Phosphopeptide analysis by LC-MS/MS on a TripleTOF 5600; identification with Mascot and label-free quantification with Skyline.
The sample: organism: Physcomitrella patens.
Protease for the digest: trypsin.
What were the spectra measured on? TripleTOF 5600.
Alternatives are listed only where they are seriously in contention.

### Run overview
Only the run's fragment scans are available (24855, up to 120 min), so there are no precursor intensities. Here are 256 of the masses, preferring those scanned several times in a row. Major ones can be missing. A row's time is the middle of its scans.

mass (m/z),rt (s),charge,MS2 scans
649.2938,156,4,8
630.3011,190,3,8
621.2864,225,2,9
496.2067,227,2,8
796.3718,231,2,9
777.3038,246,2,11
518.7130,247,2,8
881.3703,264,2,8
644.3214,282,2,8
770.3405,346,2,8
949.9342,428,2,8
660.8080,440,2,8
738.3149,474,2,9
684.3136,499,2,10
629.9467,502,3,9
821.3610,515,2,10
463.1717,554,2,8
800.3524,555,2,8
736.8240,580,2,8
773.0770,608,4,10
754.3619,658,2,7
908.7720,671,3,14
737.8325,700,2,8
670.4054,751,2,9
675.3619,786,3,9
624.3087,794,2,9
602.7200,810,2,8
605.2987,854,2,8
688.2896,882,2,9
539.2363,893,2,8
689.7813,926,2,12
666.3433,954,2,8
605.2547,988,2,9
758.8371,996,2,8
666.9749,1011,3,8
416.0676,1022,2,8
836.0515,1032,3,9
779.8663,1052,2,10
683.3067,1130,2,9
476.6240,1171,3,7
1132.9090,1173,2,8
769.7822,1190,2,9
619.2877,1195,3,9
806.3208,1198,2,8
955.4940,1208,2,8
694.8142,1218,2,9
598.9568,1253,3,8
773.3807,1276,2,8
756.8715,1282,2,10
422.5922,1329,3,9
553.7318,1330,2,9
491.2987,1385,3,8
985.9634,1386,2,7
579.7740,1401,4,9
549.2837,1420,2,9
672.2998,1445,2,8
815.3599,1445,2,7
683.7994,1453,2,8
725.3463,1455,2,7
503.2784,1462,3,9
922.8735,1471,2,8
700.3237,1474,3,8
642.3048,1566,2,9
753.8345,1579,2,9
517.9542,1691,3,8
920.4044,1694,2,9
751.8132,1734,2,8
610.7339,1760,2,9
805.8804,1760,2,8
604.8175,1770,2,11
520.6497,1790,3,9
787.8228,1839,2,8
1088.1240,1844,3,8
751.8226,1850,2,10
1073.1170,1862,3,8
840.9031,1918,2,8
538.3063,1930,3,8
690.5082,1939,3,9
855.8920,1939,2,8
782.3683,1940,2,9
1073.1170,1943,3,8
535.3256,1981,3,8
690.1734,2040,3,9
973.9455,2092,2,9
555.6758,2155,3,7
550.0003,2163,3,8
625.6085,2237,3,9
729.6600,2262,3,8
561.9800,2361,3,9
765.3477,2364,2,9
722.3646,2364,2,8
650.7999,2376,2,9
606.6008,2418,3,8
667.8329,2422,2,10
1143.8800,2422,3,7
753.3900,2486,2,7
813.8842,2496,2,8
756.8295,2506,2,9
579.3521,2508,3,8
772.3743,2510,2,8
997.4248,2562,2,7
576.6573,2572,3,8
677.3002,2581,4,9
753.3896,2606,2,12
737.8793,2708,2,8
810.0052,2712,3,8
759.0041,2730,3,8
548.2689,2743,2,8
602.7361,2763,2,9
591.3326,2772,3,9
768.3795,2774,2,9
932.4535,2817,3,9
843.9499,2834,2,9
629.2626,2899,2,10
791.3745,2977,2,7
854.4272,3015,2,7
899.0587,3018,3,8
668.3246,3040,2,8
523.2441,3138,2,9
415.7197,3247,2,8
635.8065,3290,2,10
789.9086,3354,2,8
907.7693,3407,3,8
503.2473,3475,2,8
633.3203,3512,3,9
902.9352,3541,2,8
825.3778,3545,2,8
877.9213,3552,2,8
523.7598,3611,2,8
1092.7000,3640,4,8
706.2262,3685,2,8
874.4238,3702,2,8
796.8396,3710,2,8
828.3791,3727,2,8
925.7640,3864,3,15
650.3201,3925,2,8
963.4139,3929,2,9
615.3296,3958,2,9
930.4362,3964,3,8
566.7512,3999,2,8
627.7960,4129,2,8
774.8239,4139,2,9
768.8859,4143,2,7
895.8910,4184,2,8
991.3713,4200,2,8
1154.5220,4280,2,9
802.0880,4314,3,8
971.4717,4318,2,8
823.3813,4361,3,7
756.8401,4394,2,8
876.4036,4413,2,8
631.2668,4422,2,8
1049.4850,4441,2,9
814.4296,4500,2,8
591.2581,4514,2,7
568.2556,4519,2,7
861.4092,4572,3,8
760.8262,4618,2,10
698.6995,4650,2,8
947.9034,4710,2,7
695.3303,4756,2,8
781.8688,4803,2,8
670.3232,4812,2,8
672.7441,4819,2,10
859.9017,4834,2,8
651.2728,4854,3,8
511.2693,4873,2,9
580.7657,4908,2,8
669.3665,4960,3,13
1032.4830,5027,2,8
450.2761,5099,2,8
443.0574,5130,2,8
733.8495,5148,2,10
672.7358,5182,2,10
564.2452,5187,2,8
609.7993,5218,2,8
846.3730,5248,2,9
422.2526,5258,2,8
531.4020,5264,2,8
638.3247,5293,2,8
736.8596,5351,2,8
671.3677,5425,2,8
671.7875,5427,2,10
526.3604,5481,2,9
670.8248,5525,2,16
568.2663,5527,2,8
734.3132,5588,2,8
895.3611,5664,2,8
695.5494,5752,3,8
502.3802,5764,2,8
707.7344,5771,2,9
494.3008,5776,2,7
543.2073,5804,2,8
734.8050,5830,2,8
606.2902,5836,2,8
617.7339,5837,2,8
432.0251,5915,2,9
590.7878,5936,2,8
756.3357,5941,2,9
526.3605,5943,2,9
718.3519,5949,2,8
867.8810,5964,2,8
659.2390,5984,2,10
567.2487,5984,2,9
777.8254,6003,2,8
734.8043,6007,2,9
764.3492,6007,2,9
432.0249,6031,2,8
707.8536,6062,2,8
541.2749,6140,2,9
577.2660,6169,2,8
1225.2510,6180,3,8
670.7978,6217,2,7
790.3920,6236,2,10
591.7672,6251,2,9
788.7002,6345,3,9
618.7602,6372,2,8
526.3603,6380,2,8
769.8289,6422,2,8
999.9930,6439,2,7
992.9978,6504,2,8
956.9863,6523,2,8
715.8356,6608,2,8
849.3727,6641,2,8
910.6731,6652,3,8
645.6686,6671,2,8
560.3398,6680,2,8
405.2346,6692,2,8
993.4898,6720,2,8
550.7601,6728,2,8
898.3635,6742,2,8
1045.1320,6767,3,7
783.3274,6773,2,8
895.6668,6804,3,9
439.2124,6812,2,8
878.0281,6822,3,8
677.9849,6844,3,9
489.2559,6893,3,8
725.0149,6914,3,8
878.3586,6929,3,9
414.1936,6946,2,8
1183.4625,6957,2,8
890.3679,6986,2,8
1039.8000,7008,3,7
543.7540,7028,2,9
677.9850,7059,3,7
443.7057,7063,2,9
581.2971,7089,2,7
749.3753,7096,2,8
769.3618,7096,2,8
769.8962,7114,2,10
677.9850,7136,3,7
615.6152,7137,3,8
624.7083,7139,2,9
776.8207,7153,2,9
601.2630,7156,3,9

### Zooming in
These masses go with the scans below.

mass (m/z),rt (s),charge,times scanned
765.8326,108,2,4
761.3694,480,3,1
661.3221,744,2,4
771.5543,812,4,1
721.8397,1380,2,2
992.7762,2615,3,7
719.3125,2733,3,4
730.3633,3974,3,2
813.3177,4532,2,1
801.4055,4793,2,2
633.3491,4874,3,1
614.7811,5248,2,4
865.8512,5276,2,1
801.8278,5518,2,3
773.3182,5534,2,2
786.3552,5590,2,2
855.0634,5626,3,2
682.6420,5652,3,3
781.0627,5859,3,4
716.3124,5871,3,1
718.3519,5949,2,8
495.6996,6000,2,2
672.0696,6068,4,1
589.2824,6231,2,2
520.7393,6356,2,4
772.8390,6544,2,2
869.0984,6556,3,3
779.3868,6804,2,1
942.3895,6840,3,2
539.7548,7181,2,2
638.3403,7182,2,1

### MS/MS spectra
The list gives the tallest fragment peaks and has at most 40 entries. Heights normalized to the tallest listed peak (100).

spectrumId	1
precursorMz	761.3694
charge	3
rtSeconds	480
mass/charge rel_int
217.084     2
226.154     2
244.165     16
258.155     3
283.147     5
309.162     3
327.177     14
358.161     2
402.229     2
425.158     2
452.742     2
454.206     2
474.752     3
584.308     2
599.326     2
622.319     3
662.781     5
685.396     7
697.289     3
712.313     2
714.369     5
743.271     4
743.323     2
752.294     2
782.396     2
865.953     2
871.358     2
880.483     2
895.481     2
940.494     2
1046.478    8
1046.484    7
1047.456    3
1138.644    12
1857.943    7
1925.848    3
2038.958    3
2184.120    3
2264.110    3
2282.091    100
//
Top candidate: RTS[+79.9663]PPRSTT[+79.9663]PTPTGSGLAIPK (prob. 0.50); alternatively RTS[+79.9663]PPRS[+79.9663]TTPTPTGSGLAIPK (prob. 0.20); alternatively RTS[+79.9663]PPRST[+79.9663]TPTPTGSGLAIPK (prob. 0.10); alternatively RTS[+79.9663]PPRSTTPT[+79.9663]PTGSGLAIPK (prob. 0.05)
Localization is not certain.
Assigned peaks, taking the likeliest candidate: {"y2-H2O": 226.154, "y2": 244.165, "b2": 258.155, "b3-H3PO4": 327.177, "b3": 425.158, "b11-H2O(2+)": 662.781, "y18-H3PO4(2+)": 880.483, "b9-H3PO4": 1046.478, "y12": 1138.644, "y18": 1857.943, "b18": 1925.848, "precursor": 2282.091}

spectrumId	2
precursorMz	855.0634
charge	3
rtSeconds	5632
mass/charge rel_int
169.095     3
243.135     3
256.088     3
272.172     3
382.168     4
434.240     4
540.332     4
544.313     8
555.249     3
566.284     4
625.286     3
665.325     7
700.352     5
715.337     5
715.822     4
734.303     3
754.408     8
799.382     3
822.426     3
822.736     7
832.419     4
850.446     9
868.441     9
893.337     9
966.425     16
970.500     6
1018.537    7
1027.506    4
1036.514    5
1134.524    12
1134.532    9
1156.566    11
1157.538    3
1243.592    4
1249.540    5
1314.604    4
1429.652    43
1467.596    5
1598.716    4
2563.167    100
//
Top candidate: VGNLRVDSEGESADPAPASS[+79.9663]PDGKK (prob. 0.75); alternatively VGNLRVDSEGESADPAPAS[+79.9663]SPDGKK (prob. 0.15)
Localization is not certain.
Assigned peaks, taking the likeliest candidate: {"b5": 540.332, "y5": 544.313, "y12(2+)": 625.286, "y7-H3PO4": 700.352, "b14(2+)": 715.337, "b7": 754.408, "b16(2+)": 799.382, "y9-H3PO4": 868.441, "y9": 966.425, "b9": 970.500, "b10": 1027.506, "y11": 1134.524, "b11": 1156.566, "b12": 1243.592, "y12": 1249.540, "b13": 1314.604, "b14": 1429.652, "precursor": 2563.167}

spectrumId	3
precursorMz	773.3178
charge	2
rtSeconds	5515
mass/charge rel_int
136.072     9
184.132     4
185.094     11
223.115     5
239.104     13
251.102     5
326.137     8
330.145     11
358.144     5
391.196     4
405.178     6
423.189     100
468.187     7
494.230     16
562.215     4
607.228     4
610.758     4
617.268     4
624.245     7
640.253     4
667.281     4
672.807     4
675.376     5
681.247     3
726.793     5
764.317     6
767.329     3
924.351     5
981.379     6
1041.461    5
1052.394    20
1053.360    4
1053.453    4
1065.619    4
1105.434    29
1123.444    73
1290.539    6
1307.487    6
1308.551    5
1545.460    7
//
Top candidate: M[+15.9949]YQGGAGGGEGAAPSYG (prob. 0.90)
Assigned peaks: {"PS internal": 185.094, "y2": 239.104, "SY internal": 251.102, "y3": 326.137, "y4-H2O": 405.178, "y4": 423.189, "y5": 494.230, "b6-NH3": 607.228, "b7-CH4SO": 617.268, "b6": 624.245, "precursor-H2O(2+)": 764.317, "b10": 924.351, "b11": 981.379, "b12": 1052.394, "b13-H2O": 1105.434, "b13": 1123.444}

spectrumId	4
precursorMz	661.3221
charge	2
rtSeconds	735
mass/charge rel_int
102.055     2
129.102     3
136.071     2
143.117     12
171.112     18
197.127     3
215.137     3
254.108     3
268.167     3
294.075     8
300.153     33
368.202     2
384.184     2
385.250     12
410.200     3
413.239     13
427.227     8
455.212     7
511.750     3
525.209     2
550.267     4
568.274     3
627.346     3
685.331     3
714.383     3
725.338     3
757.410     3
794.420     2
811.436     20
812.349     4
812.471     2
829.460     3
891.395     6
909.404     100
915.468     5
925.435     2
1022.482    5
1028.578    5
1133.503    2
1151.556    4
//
Top candidate: AVEIPSSINS[+79.9663]PK (prob. 0.98)
Assigned peaks: {"imm. E": 102.055, "y1-H2O": 129.102, "a2": 143.117, "b2": 171.112, "b3": 300.153, "b4": 413.239, "y4-H3PO4": 427.227, "y8(2+)": 455.212, "y9(2+)": 511.750, "y4": 525.209, "y6-H3PO4": 627.346, "y7-H3PO4": 714.383, "y8-H3PO4": 811.436, "y7": 812.349, "y8-H2O": 891.395, "y8": 909.404, "y9": 1022.482, "y10-H2O": 1133.503, "y10": 1151.556}

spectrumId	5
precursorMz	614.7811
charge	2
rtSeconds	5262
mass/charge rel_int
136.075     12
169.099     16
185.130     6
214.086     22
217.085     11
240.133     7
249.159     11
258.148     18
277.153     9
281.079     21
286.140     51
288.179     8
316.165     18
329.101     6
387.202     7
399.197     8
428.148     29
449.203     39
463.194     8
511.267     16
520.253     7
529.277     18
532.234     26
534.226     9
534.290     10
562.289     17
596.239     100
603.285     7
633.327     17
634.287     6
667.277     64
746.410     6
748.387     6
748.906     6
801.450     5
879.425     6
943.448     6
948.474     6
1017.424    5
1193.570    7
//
Top candidate: DGLYIAPAFM[+15.9949]D (prob. 0.99)
Assigned peaks: {"imm. Y": 136.075, "AP internal": 169.099, "IA internal": 185.130, "APA internal": 240.133, "LY-CO internal": 249.159, "a3": 258.148, "LY internal": 277.153, "y2": 281.079, "b3": 286.140, "PAF internal": 316.165, "APAF internal": 387.202, "y3": 428.148, "b4": 449.203, "a5": 534.290, "b5": 562.289, "y5": 596.239, "b6": 633.327, "y6": 667.277, "y8-CH4SO": 879.425, "b9": 948.474}

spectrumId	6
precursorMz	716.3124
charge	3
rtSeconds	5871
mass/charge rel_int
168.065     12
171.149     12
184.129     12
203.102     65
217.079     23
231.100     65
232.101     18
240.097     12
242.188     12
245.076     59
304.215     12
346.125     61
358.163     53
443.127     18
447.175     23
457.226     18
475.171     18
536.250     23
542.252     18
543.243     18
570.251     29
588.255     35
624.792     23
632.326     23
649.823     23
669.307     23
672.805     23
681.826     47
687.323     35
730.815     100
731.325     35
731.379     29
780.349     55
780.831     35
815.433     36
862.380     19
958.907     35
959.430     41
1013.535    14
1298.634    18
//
Top candidate: TEDEIVPSM[+15.9949]DTQES[+79.9663]SVKR (prob. 0.50); alternatively TEDEIVPSM[+15.9949]DTQESS[+79.9663]VKR (prob. 0.30); alternatively TEDEIVPSM[+15.9949]DT[+79.9663]QESSVKR (prob. 0.05)
Localization is not certain.
Assigned peaks, taking the likeliest candidate: {"a2": 203.102, "b2": 231.100, "b2 isotope": 232.101, "ED internal": 245.076, "b3": 346.125, "DEI internal": 358.163, "a4": 447.175, "b4": 475.171, "b5-H2O": 570.251, "b5": 588.255, "b6-H2O": 669.307, "y12-H3PO4(2+)": 681.826, "b6": 687.323, "y12(2+)": 730.815, "y13(2+)": 780.349, "y7-H3PO4": 815.433}

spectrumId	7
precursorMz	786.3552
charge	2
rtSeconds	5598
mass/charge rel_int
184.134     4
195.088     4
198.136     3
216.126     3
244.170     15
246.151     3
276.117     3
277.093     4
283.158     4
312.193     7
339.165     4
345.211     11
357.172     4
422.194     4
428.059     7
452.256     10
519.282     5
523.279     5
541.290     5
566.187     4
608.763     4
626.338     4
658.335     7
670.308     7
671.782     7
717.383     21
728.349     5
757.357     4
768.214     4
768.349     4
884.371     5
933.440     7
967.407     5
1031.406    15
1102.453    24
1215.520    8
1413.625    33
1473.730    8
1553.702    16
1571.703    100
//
Top candidate: GTPTLAM[+15.9949]S[+79.9663]PTSSTPK (prob. 0.98)
Assigned peaks: {"y2": 244.170, "TSS internal": 276.117, "b4-H2O": 339.165, "y3": 345.211, "b4": 357.172, "b5-H2O": 452.256, "y5": 519.282, "b6-H2O": 523.279, "b6": 541.290, "y13-H3PO4(2+)": 658.335, "b7-H2O": 670.308, "y7": 717.383, "b8-H3PO4": 757.357, "y8": 884.371, "y9-H3PO4": 933.440, "y9-CH4SO": 967.407, "y9": 1031.406, "y10": 1102.453, "y11": 1215.520, "y13": 1413.625, "precursor": 1571.703}

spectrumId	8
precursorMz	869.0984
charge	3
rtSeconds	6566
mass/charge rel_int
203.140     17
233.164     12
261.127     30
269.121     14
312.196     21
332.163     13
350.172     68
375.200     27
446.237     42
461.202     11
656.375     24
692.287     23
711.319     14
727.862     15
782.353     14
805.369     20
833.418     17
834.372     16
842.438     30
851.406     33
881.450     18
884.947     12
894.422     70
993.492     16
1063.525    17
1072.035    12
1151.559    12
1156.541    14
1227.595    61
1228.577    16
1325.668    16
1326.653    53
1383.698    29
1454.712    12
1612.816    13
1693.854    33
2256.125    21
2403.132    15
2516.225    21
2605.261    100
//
Top candidate: LFNAPIGEGEQAVGAGTVGSSEAIM[+15.9949]LA (prob. 0.99)
Assigned peaks: {"y2": 203.140, "a2": 233.164, "IM[+15.9949] internal": 261.127, "y3-H2O": 332.163, "y3": 350.172, "b3": 375.200, "b4": 446.237, "EAIM[+15.9949] internal": 461.202, "b6": 656.375, "b8": 842.438, "b9-H2O": 881.450, "y9": 894.422, "y10": 993.492, "y12": 1151.559, "b11": 1156.541, "b12": 1227.595, "b13": 1326.653, "b14": 1383.698, "b15": 1454.712, "b17": 1612.816, "b18-H2O": 1693.854, "b24": 2256.125, "b25": 2403.132, "b26": 2516.225, "precursor": 2605.261}

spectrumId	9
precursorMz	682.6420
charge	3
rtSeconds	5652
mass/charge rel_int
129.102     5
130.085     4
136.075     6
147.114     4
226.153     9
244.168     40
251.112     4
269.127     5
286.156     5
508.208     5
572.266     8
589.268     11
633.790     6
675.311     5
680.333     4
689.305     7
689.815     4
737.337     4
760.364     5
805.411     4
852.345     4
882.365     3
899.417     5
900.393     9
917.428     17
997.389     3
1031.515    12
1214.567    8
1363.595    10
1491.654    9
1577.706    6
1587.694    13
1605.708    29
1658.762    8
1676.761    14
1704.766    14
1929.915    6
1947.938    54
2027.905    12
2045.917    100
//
Top candidate: ERYAS[+79.9663]GRDPEAYNNVPK (prob. 0.99)
Assigned peaks: {"y1-H2O": 129.102, "y1-NH3": 130.085, "imm. Y": 136.075, "y1": 147.114, "y2": 244.168, "b2-NH3": 269.127, "b2": 286.156, "b8(2+)": 508.208, "b10-H3PO4(2+)": 572.266, "b5-H3PO4": 589.268, "y12(2+)": 680.333, "b12-H3PO4(2+)": 689.305, "y7": 805.411, "b14(2+)": 852.345, "b7-H2O": 882.365, "b8-H3PO4": 917.428, "b8-H2O": 997.389, "y9": 1031.515, "b11-H3PO4": 1214.567, "b13-H3PO4": 1491.654, "b14-H3PO4": 1605.708, "b15-H3PO4": 1704.766, "precursor": 2045.917}

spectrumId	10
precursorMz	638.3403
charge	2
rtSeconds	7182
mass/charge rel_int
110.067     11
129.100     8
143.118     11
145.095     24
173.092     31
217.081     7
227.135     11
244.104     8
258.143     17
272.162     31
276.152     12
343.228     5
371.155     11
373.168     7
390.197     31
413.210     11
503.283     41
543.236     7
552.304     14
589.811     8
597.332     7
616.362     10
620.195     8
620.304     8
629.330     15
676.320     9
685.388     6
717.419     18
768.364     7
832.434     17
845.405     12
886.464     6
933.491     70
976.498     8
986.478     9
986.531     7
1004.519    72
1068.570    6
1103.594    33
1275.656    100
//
Top candidate: TAVATDTILNQ[+0.9840]K (prob. 0.98)
Assigned peaks: {"a2": 145.095, "b2": 173.092, "TD internal": 217.081, "y2-H2O": 258.143, "b3": 272.162, "y2": 276.152, "y3-NH3": 373.168, "y3": 390.197, "y4": 503.283, "y10(2+)": 552.304, "y5": 616.362, "precursor-H2O(2+)": 629.330, "y6": 717.419, "y7": 832.434, "y8": 933.491, "y9-H2O": 986.531, "y9": 1004.519, "y10": 1103.594}

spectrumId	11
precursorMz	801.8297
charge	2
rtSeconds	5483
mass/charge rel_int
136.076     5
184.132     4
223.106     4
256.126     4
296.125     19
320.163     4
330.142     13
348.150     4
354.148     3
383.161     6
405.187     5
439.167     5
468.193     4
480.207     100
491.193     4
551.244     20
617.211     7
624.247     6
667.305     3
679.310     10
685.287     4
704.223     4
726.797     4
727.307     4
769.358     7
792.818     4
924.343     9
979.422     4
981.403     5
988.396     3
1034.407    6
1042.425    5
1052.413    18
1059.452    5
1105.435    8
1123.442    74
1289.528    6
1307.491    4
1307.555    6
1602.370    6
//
Relative to scan 3, the neutral mass is about 57.02 Da heavier. Shared peaks include scan 3's b6, b10, b12 and b13. Moved by the same mass: scan 3's y2 to 296.125 (y3 here), y3 to 383.161 (y4 here), y4 to 480.207 (y5 here), y5 to 551.244 (y6 here).
Top candidate: M[+15.9949]YQGGAGGGEGAAPSYGG (prob. 0.90)
Assigned peaks: {"imm. Y": 136.076, "y3": 296.125, "y4": 383.161, "b3": 439.167, "y5": 480.207, "y6": 551.244, "b6": 624.247, "y8": 679.310, "precursor-H2O(2+)": 792.818, "b10": 924.343, "y12": 979.422, "b12-H2O": 1034.407, "b12": 1052.413, "b13-CH4SO": 1059.452, "b13-H2O": 1105.435, "b13": 1123.442, "b15-H2O": 1289.528, "b15": 1307.555}

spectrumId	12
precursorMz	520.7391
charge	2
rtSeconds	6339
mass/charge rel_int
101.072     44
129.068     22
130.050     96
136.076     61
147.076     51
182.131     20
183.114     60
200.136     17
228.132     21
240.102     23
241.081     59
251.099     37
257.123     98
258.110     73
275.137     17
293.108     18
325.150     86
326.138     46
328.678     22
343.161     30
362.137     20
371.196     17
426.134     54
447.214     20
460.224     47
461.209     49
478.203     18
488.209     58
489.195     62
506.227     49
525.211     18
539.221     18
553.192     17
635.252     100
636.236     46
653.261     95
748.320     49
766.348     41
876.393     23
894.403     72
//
Top candidate: QVDYM[+15.9949]IQQ (prob. 0.99)
Assigned peaks: {"a1": 101.072, "y1-H2O": 129.068, "y1-NH3": 130.050, "imm. Y": 136.076, "y1": 147.076, "a2": 200.136, "b2": 228.132, "y2-H2O": 257.123, "y2-NH3": 258.110, "y2": 275.137, "b3-H2O": 325.150, "b3-NH3": 326.138, "b3": 343.161, "y3-NH3": 371.196, "DYM[+15.9949] internal": 426.134, "b4-H2O": 488.209, "b4-NH3": 489.195, "b4": 506.227, "DYM[+15.9949]I internal": 539.221, "b5-H2O": 635.252, "b5-NH3": 636.236, "b5": 653.261, "b6-H2O": 748.320, "b6": 766.348, "b7-H2O": 876.393, "b7": 894.403}

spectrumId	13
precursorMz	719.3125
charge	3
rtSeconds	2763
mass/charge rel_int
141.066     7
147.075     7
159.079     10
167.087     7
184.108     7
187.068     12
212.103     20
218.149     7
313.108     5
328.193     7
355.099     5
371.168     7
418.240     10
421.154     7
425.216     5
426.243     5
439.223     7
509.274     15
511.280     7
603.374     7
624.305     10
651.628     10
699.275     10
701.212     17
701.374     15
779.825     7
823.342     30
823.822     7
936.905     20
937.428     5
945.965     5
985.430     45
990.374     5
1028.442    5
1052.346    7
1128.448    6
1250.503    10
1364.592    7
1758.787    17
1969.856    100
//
Top candidate: no reliable match

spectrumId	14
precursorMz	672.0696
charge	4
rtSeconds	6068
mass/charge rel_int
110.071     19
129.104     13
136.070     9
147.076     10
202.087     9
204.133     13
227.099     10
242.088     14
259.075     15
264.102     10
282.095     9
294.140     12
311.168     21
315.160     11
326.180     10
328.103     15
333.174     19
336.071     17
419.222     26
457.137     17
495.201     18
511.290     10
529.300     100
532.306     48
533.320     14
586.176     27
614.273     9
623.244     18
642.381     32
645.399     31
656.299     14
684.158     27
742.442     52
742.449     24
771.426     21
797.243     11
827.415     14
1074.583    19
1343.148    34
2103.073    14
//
Top candidate: S[+79.9663]SSLQPEGKEDHHVSGTSPILNSAK (prob. 0.45); alternatively SS[+79.9663]SLQPEGKEDHHVSGTSPILNSAK (prob. 0.25); alternatively SSS[+79.9663]LQPEGKEDHHVSGTSPILNSAK (prob. 0.15)
Localization is not certain.
Assigned peaks, taking the likeliest candidate: {"imm. H": 110.071, "y1-H2O": 129.104, "y4": 419.222, "y5": 532.306, "y6": 645.399, "y7": 742.449, "y11": 1074.583, "y20": 2103.073}

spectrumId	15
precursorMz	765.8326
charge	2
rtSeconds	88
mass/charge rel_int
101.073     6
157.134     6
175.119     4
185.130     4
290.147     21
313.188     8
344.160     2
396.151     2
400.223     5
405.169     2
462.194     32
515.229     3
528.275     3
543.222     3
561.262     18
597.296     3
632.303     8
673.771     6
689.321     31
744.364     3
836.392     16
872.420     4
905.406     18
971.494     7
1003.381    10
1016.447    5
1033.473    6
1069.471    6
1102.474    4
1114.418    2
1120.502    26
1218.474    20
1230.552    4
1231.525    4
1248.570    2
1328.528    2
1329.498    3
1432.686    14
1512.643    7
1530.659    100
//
Top candidate: ALQSQS[+79.9663]FGAVGDDR (prob. 0.99)
Assigned peaks: {"a2": 157.134, "y1": 175.119, "b2": 185.130, "y2": 290.147, "b3": 313.188, "b4": 400.223, "y3": 405.169, "y4": 462.194, "b5": 528.275, "y5": 561.262, "b6-H3PO4": 597.296, "y6": 632.303, "y12(2+)": 673.771, "y7": 689.321, "b7-H3PO4": 744.364, "y8": 836.392, "b9-H3PO4": 872.420, "y9-H3PO4": 905.406, "b10-H3PO4": 971.494, "y9": 1003.381, "y10-H3PO4": 1033.473, "b10": 1069.471, "y10-NH3": 1114.418, "y11-H3PO4": 1120.502, "y11": 1218.474, "y12-H3PO4": 1248.570, "y12-H2O": 1328.528, "y12-NH3": 1329.498, "precursor": 1530.659}

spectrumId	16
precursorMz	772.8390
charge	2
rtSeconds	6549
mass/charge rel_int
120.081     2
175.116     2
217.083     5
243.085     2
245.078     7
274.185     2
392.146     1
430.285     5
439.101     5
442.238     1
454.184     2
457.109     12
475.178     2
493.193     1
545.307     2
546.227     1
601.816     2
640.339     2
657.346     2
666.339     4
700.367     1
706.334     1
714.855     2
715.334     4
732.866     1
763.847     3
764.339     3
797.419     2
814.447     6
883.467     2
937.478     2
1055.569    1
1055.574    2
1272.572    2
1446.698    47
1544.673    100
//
Top candidate: DEFTAS[+79.9663]PTADVRR (prob. 0.98)
Assigned peaks: {"imm. F": 120.081, "y1": 175.116, "a2": 217.083, "b2": 245.078, "b3": 392.146, "y3": 430.285, "y8-H3PO4(2+)": 442.238, "b4-H2O": 475.178, "b4": 493.193, "y4": 545.307, "b5-H2O": 546.227, "y11-H3PO4(2+)": 601.816, "PTADVR internal": 640.339, "y12-H3PO4(2+)": 666.339, "y6-NH3": 700.367, "y12-H2O(2+)": 706.334, "y12(2+)": 715.334, "precursor-H2O(2+)": 763.847, "precursor-NH3(2+)": 764.339, "y7-NH3": 797.419, "y7": 814.447, "y8-H3PO4": 883.467, "y10-H3PO4": 1055.569, "b12-H3PO4": 1272.572, "precursor": 1544.673}

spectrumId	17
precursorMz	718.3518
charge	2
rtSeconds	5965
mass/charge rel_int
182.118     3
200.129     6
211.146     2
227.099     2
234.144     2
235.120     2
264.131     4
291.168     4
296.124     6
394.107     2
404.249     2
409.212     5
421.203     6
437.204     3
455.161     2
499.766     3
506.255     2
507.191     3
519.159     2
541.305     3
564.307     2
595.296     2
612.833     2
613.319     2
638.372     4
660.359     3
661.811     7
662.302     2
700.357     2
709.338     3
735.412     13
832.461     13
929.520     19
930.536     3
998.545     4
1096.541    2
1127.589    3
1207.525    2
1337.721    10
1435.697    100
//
Top candidate: IPES[+79.9663]PPPPHLGSK (prob. 0.99)
Assigned peaks: {"b2": 211.146, "y2": 234.144, "y3": 291.168, "y4": 404.249, "b4-H3PO4": 409.212, "y10-H3PO4(2+)": 499.766, "b5-H3PO4": 506.255, "b4": 507.191, "y5": 541.305, "y12-H3PO4(2+)": 612.833, "y6": 638.372, "y12(2+)": 661.811, "b7-H3PO4": 700.357, "precursor-H2O(2+)": 709.338, "y7": 735.412, "y8": 832.461, "y9": 929.520, "y10-H3PO4": 998.545, "y11-H3PO4": 1127.589, "precursor": 1435.697}

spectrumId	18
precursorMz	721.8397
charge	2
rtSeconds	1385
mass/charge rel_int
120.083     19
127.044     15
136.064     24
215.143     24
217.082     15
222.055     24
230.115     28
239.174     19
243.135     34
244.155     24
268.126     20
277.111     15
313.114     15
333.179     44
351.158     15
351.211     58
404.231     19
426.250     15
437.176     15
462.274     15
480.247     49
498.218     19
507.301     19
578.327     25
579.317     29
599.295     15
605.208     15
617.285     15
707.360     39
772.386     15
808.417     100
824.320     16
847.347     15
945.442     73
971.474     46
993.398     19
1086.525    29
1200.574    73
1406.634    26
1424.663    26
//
Top candidate: LENDYTGAVFEGK (prob. 0.90)
Assigned peaks: {"imm. F": 120.083, "TGA internal": 230.115, "b2": 243.135, "y3": 333.179, "y4": 480.247, "y5": 579.317, "y7": 707.360, "y8": 808.417, "b8-NH3": 847.347, "b9-H2O": 945.442, "y9": 971.474, "y10": 1086.525, "y11": 1200.574}

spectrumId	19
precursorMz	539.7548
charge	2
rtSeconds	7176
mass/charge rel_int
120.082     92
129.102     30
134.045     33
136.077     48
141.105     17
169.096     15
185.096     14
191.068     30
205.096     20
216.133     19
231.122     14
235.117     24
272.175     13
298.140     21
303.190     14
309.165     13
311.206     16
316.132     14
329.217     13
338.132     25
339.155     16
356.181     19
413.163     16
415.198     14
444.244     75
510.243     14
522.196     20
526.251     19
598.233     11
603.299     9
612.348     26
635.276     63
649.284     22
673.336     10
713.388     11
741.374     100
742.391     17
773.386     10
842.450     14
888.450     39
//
Top candidate: SKLDPAEFGD (prob. 0.99)
Assigned peaks: {"imm. F": 120.082, "y1": 134.045, "PA internal": 169.096, "y2": 191.068, "FG internal": 205.096, "b2": 216.133, "PAE internal": 298.140, "b3-H2O": 311.206, "b3": 329.217, "y3": 338.132, "DPAE internal": 413.163, "b4": 444.244, "y6": 635.276, "b7": 741.374, "b8": 888.450}

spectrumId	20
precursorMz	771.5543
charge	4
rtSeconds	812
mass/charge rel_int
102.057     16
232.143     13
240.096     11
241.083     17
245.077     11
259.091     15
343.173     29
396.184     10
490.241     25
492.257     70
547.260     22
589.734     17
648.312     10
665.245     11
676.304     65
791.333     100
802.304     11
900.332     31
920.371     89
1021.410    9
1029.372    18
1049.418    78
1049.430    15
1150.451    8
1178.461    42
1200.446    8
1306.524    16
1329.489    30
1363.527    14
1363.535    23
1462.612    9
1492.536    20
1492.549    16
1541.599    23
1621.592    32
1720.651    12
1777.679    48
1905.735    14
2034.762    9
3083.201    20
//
Top candidate: RADFGEDEEEQGVEYGNEEC[+305.0682]PYGR (prob. 0.90)
Assigned peaks: {"y2": 232.143, "EE-H2O internal": 241.083, "ED internal": 245.077, "EE internal": 259.091, "b3": 343.173, "b4": 490.241, "y4": 492.257, "b5": 547.260, "b10(2+)": 589.734, "a6": 648.312, "y9(2+)": 665.245, "b6": 676.304, "b7": 791.333, "y11-H2O(2+)": 802.304, "y5": 900.332, "b8": 920.371, "y6": 1029.372, "b9": 1049.418, "b10": 1178.461, "b11": 1306.524, "y9": 1329.489, "b12": 1363.535, "b13": 1462.612, "y10": 1492.549, "y11": 1621.592, "y12": 1720.651, "y13": 1777.679, "y14": 1905.735, "y15": 2034.762, "precursor": 3083.201}

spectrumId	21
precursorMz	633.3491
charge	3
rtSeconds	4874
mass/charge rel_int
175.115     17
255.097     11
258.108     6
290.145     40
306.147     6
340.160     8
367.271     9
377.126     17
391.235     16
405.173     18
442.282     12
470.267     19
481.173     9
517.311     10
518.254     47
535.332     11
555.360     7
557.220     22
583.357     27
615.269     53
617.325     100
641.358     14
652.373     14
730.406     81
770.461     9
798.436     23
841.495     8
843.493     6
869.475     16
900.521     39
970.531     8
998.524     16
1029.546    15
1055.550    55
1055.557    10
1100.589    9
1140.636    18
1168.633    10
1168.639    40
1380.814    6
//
Top candidate: AREILSQAEGLIVIDDR (prob. 0.99)
Assigned peaks: {"y1": 175.115, "AEG internal": 258.108, "y2": 290.145, "b3-NH3": 340.160, "y3": 405.173, "b4": 470.267, "y4": 518.254, "a5": 555.360, "b5": 583.357, "y5": 617.325, "b12(2+)": 641.358, "b6-H2O": 652.373, "y6": 730.406, "b7": 798.436, "y7": 843.493, "b8": 869.475, "y8": 900.521, "a9": 970.531, "b9": 998.524, "y9": 1029.546, "b10": 1055.550, "y10": 1100.589, "a11": 1140.636, "b11": 1168.633}

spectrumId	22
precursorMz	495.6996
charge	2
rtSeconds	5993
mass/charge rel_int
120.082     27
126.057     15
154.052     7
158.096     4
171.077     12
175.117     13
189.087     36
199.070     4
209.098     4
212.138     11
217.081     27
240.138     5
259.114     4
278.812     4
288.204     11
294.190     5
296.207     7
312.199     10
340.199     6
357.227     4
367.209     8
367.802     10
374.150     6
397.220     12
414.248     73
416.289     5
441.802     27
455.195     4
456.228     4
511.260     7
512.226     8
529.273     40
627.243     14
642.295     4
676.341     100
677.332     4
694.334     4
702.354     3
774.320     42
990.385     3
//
Top candidate: SEFDGS[+79.9663]LR (prob. 0.99)
Assigned peaks: {"imm. F": 120.082, "y1": 175.117, "a2": 189.087, "b2-H2O": 199.070, "b2": 217.081, "y2": 288.204, "y3-H3PO4": 357.227, "y4-H3PO4": 414.248, "y3": 455.195, "y4": 512.226, "y5-H3PO4": 529.273, "y5": 627.243, "y6-H3PO4": 676.341, "y6": 774.320, "precursor": 990.385}

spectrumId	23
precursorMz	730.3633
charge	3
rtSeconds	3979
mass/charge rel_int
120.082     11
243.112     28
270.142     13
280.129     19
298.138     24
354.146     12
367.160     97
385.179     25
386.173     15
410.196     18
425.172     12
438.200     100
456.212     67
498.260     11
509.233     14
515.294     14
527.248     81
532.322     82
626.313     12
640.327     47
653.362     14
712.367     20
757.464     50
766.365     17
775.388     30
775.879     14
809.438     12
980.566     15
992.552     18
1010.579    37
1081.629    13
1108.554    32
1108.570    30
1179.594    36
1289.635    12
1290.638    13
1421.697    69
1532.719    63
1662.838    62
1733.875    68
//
Top candidate: [-17.0265]-QSVSAALQNQAPSS[+79.9663]PKPFLR (prob. 0.85); alternatively [-17.0265]-QSVSAALQNQAPS[+79.9663]SPKPFLR (prob. 0.15)
Localization is not certain.
Assigned peaks, taking the likeliest candidate: {"imm. F": 120.082, "a3": 270.142, "b3-H2O": 280.129, "b3": 298.138, "b4-H2O": 367.160, "b4": 385.179, "b5-H2O": 438.200, "b5": 456.212, "b6-H2O": 509.233, "y4-NH3": 515.294, "b6": 527.248, "y4": 532.322, "b7": 640.327, "y6": 757.464, "y13-H2O(2+)": 766.365, "y13(2+)": 775.388, "y9-H3PO4": 1010.579, "y10-H3PO4": 1081.629, "y9": 1108.554, "y10": 1179.594, "y11-H2O": 1289.635, "y11-NH3": 1290.638, "y12": 1421.697, "y13-NH3": 1532.719, "y14": 1662.838, "y15": 1733.875}

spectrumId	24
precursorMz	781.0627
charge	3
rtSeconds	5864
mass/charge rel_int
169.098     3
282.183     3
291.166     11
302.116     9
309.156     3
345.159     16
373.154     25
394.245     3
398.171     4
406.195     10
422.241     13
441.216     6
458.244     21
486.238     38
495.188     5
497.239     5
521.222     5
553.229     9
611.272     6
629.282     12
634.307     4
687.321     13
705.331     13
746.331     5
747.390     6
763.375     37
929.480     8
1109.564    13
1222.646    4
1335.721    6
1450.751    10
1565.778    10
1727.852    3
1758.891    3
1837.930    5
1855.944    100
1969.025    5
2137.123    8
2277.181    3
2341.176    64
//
Top candidate: M[+15.9949]GPAIPGGGEVVERLDILDDGSK (prob. 0.90)
Assigned peaks: {"PA internal": 169.098, "PAI internal": 282.183, "y3": 291.166, "b3": 302.116, "b4-CH4SO": 309.156, "a4": 345.159, "b4": 373.154, "PGGGE internal": 398.171, "y4": 406.195, "b5-CH4SO": 422.241, "a5": 458.244, "b5": 486.238, "PGGGEV internal": 497.239, "y5": 521.222, "y6": 634.307, "y7": 747.390, "y17": 1758.891, "y18-H2O": 1837.930, "y18": 1855.944, "y19": 1969.025, "y21": 2137.123, "precursor": 2341.176}

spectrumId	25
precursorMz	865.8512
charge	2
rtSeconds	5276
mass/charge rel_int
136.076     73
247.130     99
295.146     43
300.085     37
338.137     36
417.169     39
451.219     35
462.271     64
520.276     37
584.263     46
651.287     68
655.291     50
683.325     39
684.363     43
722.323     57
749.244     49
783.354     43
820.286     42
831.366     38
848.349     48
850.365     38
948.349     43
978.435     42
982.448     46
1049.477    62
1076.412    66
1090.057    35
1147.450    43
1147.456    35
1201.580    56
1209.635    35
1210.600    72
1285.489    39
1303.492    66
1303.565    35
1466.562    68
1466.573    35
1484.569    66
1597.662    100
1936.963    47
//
Top candidate: S[+79.9663]PYSAYAQQASSYLD (prob. 0.70); alternatively SPYS[+79.9663]AYAQQASSYLD (prob. 0.30)
Localization is not certain.
Assigned peaks, taking the likeliest candidate: {"imm. Y": 136.076, "y2": 247.130, "SSY internal": 338.137, "b4-H3PO4": 417.169, "SSYL internal": 451.219, "y5": 584.263, "b6-H3PO4": 651.287, "y6": 655.291, "b7-H3PO4": 722.323, "b6": 749.244, "y7": 783.354, "b7": 820.286, "b8-H3PO4": 850.365, "b8": 948.349, "b9-H3PO4": 978.435, "y9": 982.448, "b10-H3PO4": 1049.477, "b9": 1076.412, "b10": 1147.450, "b12-H2O": 1303.492, "y12": 1303.565, "b13-H2O": 1466.562, "b13": 1484.569, "b14": 1597.662}

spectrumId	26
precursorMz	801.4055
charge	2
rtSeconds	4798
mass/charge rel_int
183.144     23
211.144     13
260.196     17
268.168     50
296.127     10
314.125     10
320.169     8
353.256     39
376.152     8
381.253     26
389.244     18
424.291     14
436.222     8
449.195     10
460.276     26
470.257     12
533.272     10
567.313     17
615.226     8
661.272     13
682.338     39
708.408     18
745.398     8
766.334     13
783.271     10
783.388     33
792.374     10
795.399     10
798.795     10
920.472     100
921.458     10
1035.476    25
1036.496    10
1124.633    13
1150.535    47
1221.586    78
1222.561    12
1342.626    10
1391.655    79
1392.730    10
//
Top candidate: PLGLADDPDTFAELK (prob. 0.99)
Assigned peaks: {"b2": 211.144, "y2": 260.196, "b3": 268.168, "a4": 353.256, "b4": 381.253, "y3": 389.244, "y4": 460.276, "b6": 567.313, "b7": 682.338, "y8": 920.472, "y10": 1150.535, "y11": 1221.586, "b13": 1342.626, "y13": 1391.655}

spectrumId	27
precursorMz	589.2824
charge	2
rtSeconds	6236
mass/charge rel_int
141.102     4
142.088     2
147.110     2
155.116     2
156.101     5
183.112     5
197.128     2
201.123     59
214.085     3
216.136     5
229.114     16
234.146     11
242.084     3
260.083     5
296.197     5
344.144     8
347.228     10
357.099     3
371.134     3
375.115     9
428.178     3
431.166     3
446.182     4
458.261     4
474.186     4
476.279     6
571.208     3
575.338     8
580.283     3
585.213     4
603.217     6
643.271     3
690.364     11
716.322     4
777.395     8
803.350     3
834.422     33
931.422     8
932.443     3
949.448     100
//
Top candidate: DIDGSDVELSK (prob. 0.99)
Assigned peaks: {"y1": 147.110, "a2": 201.123, "y2-H2O": 216.136, "b2": 229.114, "y2": 234.146, "b3": 344.144, "y3": 347.228, "DGSD internal": 375.115, "y4-H2O": 458.261, "y4": 476.279, "y5": 575.338, "precursor-H2O(2+)": 580.283, "b6-H2O": 585.213, "b6": 603.217, "y6": 690.364, "y7": 777.395, "y8": 834.422, "y9-H2O": 931.422, "y9": 949.448}

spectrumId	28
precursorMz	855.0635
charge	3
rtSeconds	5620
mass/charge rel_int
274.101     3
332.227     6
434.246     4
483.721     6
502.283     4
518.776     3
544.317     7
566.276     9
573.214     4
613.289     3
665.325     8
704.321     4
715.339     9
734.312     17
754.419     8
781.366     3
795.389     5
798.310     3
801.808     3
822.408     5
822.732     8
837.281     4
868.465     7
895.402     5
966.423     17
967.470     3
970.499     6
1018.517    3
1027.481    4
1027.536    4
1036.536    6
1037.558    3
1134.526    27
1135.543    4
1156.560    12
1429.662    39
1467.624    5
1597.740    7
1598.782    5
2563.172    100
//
Top candidate: VGNLRVDSEGESADPAPASS[+79.9663]PDGKK (prob. 0.75); alternatively VGNLRVDSEGESADPAPAS[+79.9663]SPDGKK (prob. 0.15)
Localization is not certain.
Assigned peaks, taking the likeliest candidate: {"y3": 332.227, "y9(2+)": 483.721, "y11-H3PO4(2+)": 518.776, "y5": 544.317, "b12-H2O(2+)": 613.289, "y14(2+)": 704.321, "b14(2+)": 715.339, "b7": 754.419, "precursor-H3PO4(3+)": 822.408, "y9-H3PO4": 868.465, "y9": 966.423, "b9": 970.499, "b10": 1027.536, "y11-H3PO4": 1036.536, "y11": 1134.526, "b11": 1156.560, "b14": 1429.662, "b16": 1597.740, "precursor": 2563.172}

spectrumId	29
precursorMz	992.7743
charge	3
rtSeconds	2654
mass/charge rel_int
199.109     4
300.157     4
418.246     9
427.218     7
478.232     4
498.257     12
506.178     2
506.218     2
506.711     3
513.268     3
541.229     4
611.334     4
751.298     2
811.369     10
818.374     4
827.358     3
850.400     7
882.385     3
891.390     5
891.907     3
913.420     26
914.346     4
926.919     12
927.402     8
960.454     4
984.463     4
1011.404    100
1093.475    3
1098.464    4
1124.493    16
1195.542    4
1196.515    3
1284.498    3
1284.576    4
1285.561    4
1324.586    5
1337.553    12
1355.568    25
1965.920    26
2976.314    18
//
Top candidate: VYNTSADVTM[+15.9949]DAAPTVEAIPSTDAS[+79.9663]PEK (prob. 0.85)
Assigned peaks: {"PT internal": 199.109, "VEA internal": 300.157, "PTVE internal": 427.218, "b4": 478.232, "PTVEA internal": 498.257, "y5-H3PO4": 513.268, "y15(2+)": 811.369, "b8": 850.400, "y9-H3PO4": 913.420, "y8": 914.346, "y9": 1011.404, "b10": 1098.464, "y10": 1124.493, "y11": 1195.542, "y12": 1324.586, "b13-H2O": 1337.553, "b13": 1355.568, "b19": 1965.920, "precursor": 2976.314}

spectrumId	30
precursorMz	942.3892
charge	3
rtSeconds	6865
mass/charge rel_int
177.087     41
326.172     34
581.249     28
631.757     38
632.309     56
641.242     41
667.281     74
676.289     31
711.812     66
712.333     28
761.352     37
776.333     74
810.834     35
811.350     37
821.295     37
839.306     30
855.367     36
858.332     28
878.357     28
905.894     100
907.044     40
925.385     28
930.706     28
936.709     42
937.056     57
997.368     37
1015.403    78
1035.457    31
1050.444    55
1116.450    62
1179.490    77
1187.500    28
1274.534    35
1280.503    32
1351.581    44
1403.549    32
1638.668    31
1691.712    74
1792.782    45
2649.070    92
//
Top candidate: KGDAM[+15.9949]IEDSSETAAESATGTTDTM[+15.9949]DTSA (prob. 0.99)
Assigned peaks: {"y2": 177.087, "b11-H2O(2+)": 581.249, "b12-H2O(2+)": 631.757, "b6": 632.309, "y6": 641.242, "b13-H2O(2+)": 667.281, "b13(2+)": 676.289, "b14(2+)": 711.812, "b7": 761.352, "b15(2+)": 776.333, "b16-H2O(2+)": 810.834, "b16-NH3(2+)": 811.350, "y8-H2O": 839.306, "b17(2+)": 855.367, "b18(2+)": 905.894, "b19-H2O(2+)": 925.385, "precursor-NH3(3+)": 936.709, "y10-H2O": 997.368, "y10": 1015.403, "b21(2+)": 1035.457, "b10": 1050.444, "y11": 1116.450, "b11": 1179.490, "y12": 1187.500, "b25(2+)": 1274.534, "b13": 1351.581, "y14": 1403.549, "b16": 1638.668, "b17-H2O": 1691.712, "b18-H2O": 1792.782, "b26": 2649.070}

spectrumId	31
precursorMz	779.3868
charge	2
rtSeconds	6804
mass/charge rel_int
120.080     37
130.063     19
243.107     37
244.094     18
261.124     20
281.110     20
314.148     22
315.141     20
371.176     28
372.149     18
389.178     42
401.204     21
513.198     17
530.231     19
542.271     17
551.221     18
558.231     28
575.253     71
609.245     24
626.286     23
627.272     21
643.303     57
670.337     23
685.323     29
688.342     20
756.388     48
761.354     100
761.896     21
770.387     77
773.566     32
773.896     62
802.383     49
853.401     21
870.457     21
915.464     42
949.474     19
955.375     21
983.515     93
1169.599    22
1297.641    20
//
Top candidate: unidentified

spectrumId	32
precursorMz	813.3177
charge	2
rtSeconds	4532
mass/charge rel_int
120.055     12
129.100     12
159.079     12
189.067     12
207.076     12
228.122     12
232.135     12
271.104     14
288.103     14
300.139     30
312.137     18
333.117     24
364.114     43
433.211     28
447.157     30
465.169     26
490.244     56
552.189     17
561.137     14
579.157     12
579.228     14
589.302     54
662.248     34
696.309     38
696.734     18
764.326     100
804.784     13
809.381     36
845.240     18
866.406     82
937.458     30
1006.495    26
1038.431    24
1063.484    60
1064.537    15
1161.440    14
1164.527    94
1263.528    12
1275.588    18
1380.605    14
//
Top candidate: M[+15.9949]SETGS[+79.9663]AGGYVGSNGR (prob. 0.98)
Assigned peaks: {"a2": 207.076, "y2": 232.135, "b3": 364.114, "y4": 433.211, "b4-H2O": 447.157, "b4": 465.169, "y5": 490.244, "y6": 589.302, "b7-H3PO4": 662.248, "precursor-H3PO4(2+)": 764.326, "precursor-NH3(2+)": 804.784, "y8": 809.381, "y9": 866.406, "y10": 937.458, "b11-H3PO4": 1038.431, "y12-H3PO4": 1063.484, "y12": 1161.440, "y13-H3PO4": 1164.527, "y15-H3PO4": 1380.605}

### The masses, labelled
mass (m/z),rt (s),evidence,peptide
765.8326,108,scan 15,ALQSQS[+79.9663]FGAVGDDR
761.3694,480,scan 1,RTS[+79.9663]PPRSTT[+79.9663]PTPTGSGLAIPK (site uncertain)
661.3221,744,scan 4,AVEIPSSINS[+79.9663]PK
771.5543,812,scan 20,RADFGEDEEEQGVEYGNEEC[+305.0682]PYGR
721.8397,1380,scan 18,LENDYTGAVFEGK
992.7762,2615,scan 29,VYNTSADVTM[+15.9949]DAAPTVEAIPSTDAS[+79.9663]PEK
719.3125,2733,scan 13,no label
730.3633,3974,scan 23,[-17.0265]-QSVSAALQNQAPSS[+79.9663]PKPFLR (site uncertain)
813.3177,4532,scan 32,M[+15.9949]SETGS[+79.9663]AGGYVGSNGR
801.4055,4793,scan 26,PLGLADDPDTFAELK
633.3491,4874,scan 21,AREILSQAEGLIVIDDR
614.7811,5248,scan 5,DGLYIAPAFM[+15.9949]D
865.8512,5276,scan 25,S[+79.9663]PYSAYAQQASSYLD (site uncertain)
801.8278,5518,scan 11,M[+15.9949]YQGGAGGGEGAAPSYGG
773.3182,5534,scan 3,M[+15.9949]YQGGAGGGEGAAPSYG
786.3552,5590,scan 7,GTPTLAM[+15.9949]S[+79.9663]PTSSTPK
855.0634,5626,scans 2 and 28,VGNLRVDSEGESADPAPASS[+79.9663]PDGKK (site uncertain)
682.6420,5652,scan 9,ERYAS[+79.9663]GRDPEAYNNVPK
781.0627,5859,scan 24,M[+15.9949]GPAIPGGGEVVERLDILDDGSK
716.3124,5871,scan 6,TEDEIVPSM[+15.9949]DTQES[+79.9663]SVKR (site uncertain)
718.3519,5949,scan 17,IPES[+79.9663]PPPPHLGSK
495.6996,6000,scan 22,SEFDGS[+79.9663]LR
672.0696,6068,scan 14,S[+79.9663]SSLQPEGKEDHHVSGTSPILNSAK (site uncertain)
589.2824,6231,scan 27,DIDGSDVELSK
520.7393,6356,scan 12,QVDYM[+15.9949]IQQ
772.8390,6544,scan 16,DEFTAS[+79.9663]PTADVRR
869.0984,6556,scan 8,LFNAPIGEGEQAVGAGTVGSSEAIM[+15.9949]LA
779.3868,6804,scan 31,no label
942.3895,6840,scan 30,KGDAM[+15.9949]IEDSSETAAESATGTTDTM[+15.9949]DTSA
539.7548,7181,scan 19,SKLDPAEFGD
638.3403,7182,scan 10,TAVATDTILNQ[+0.9840]K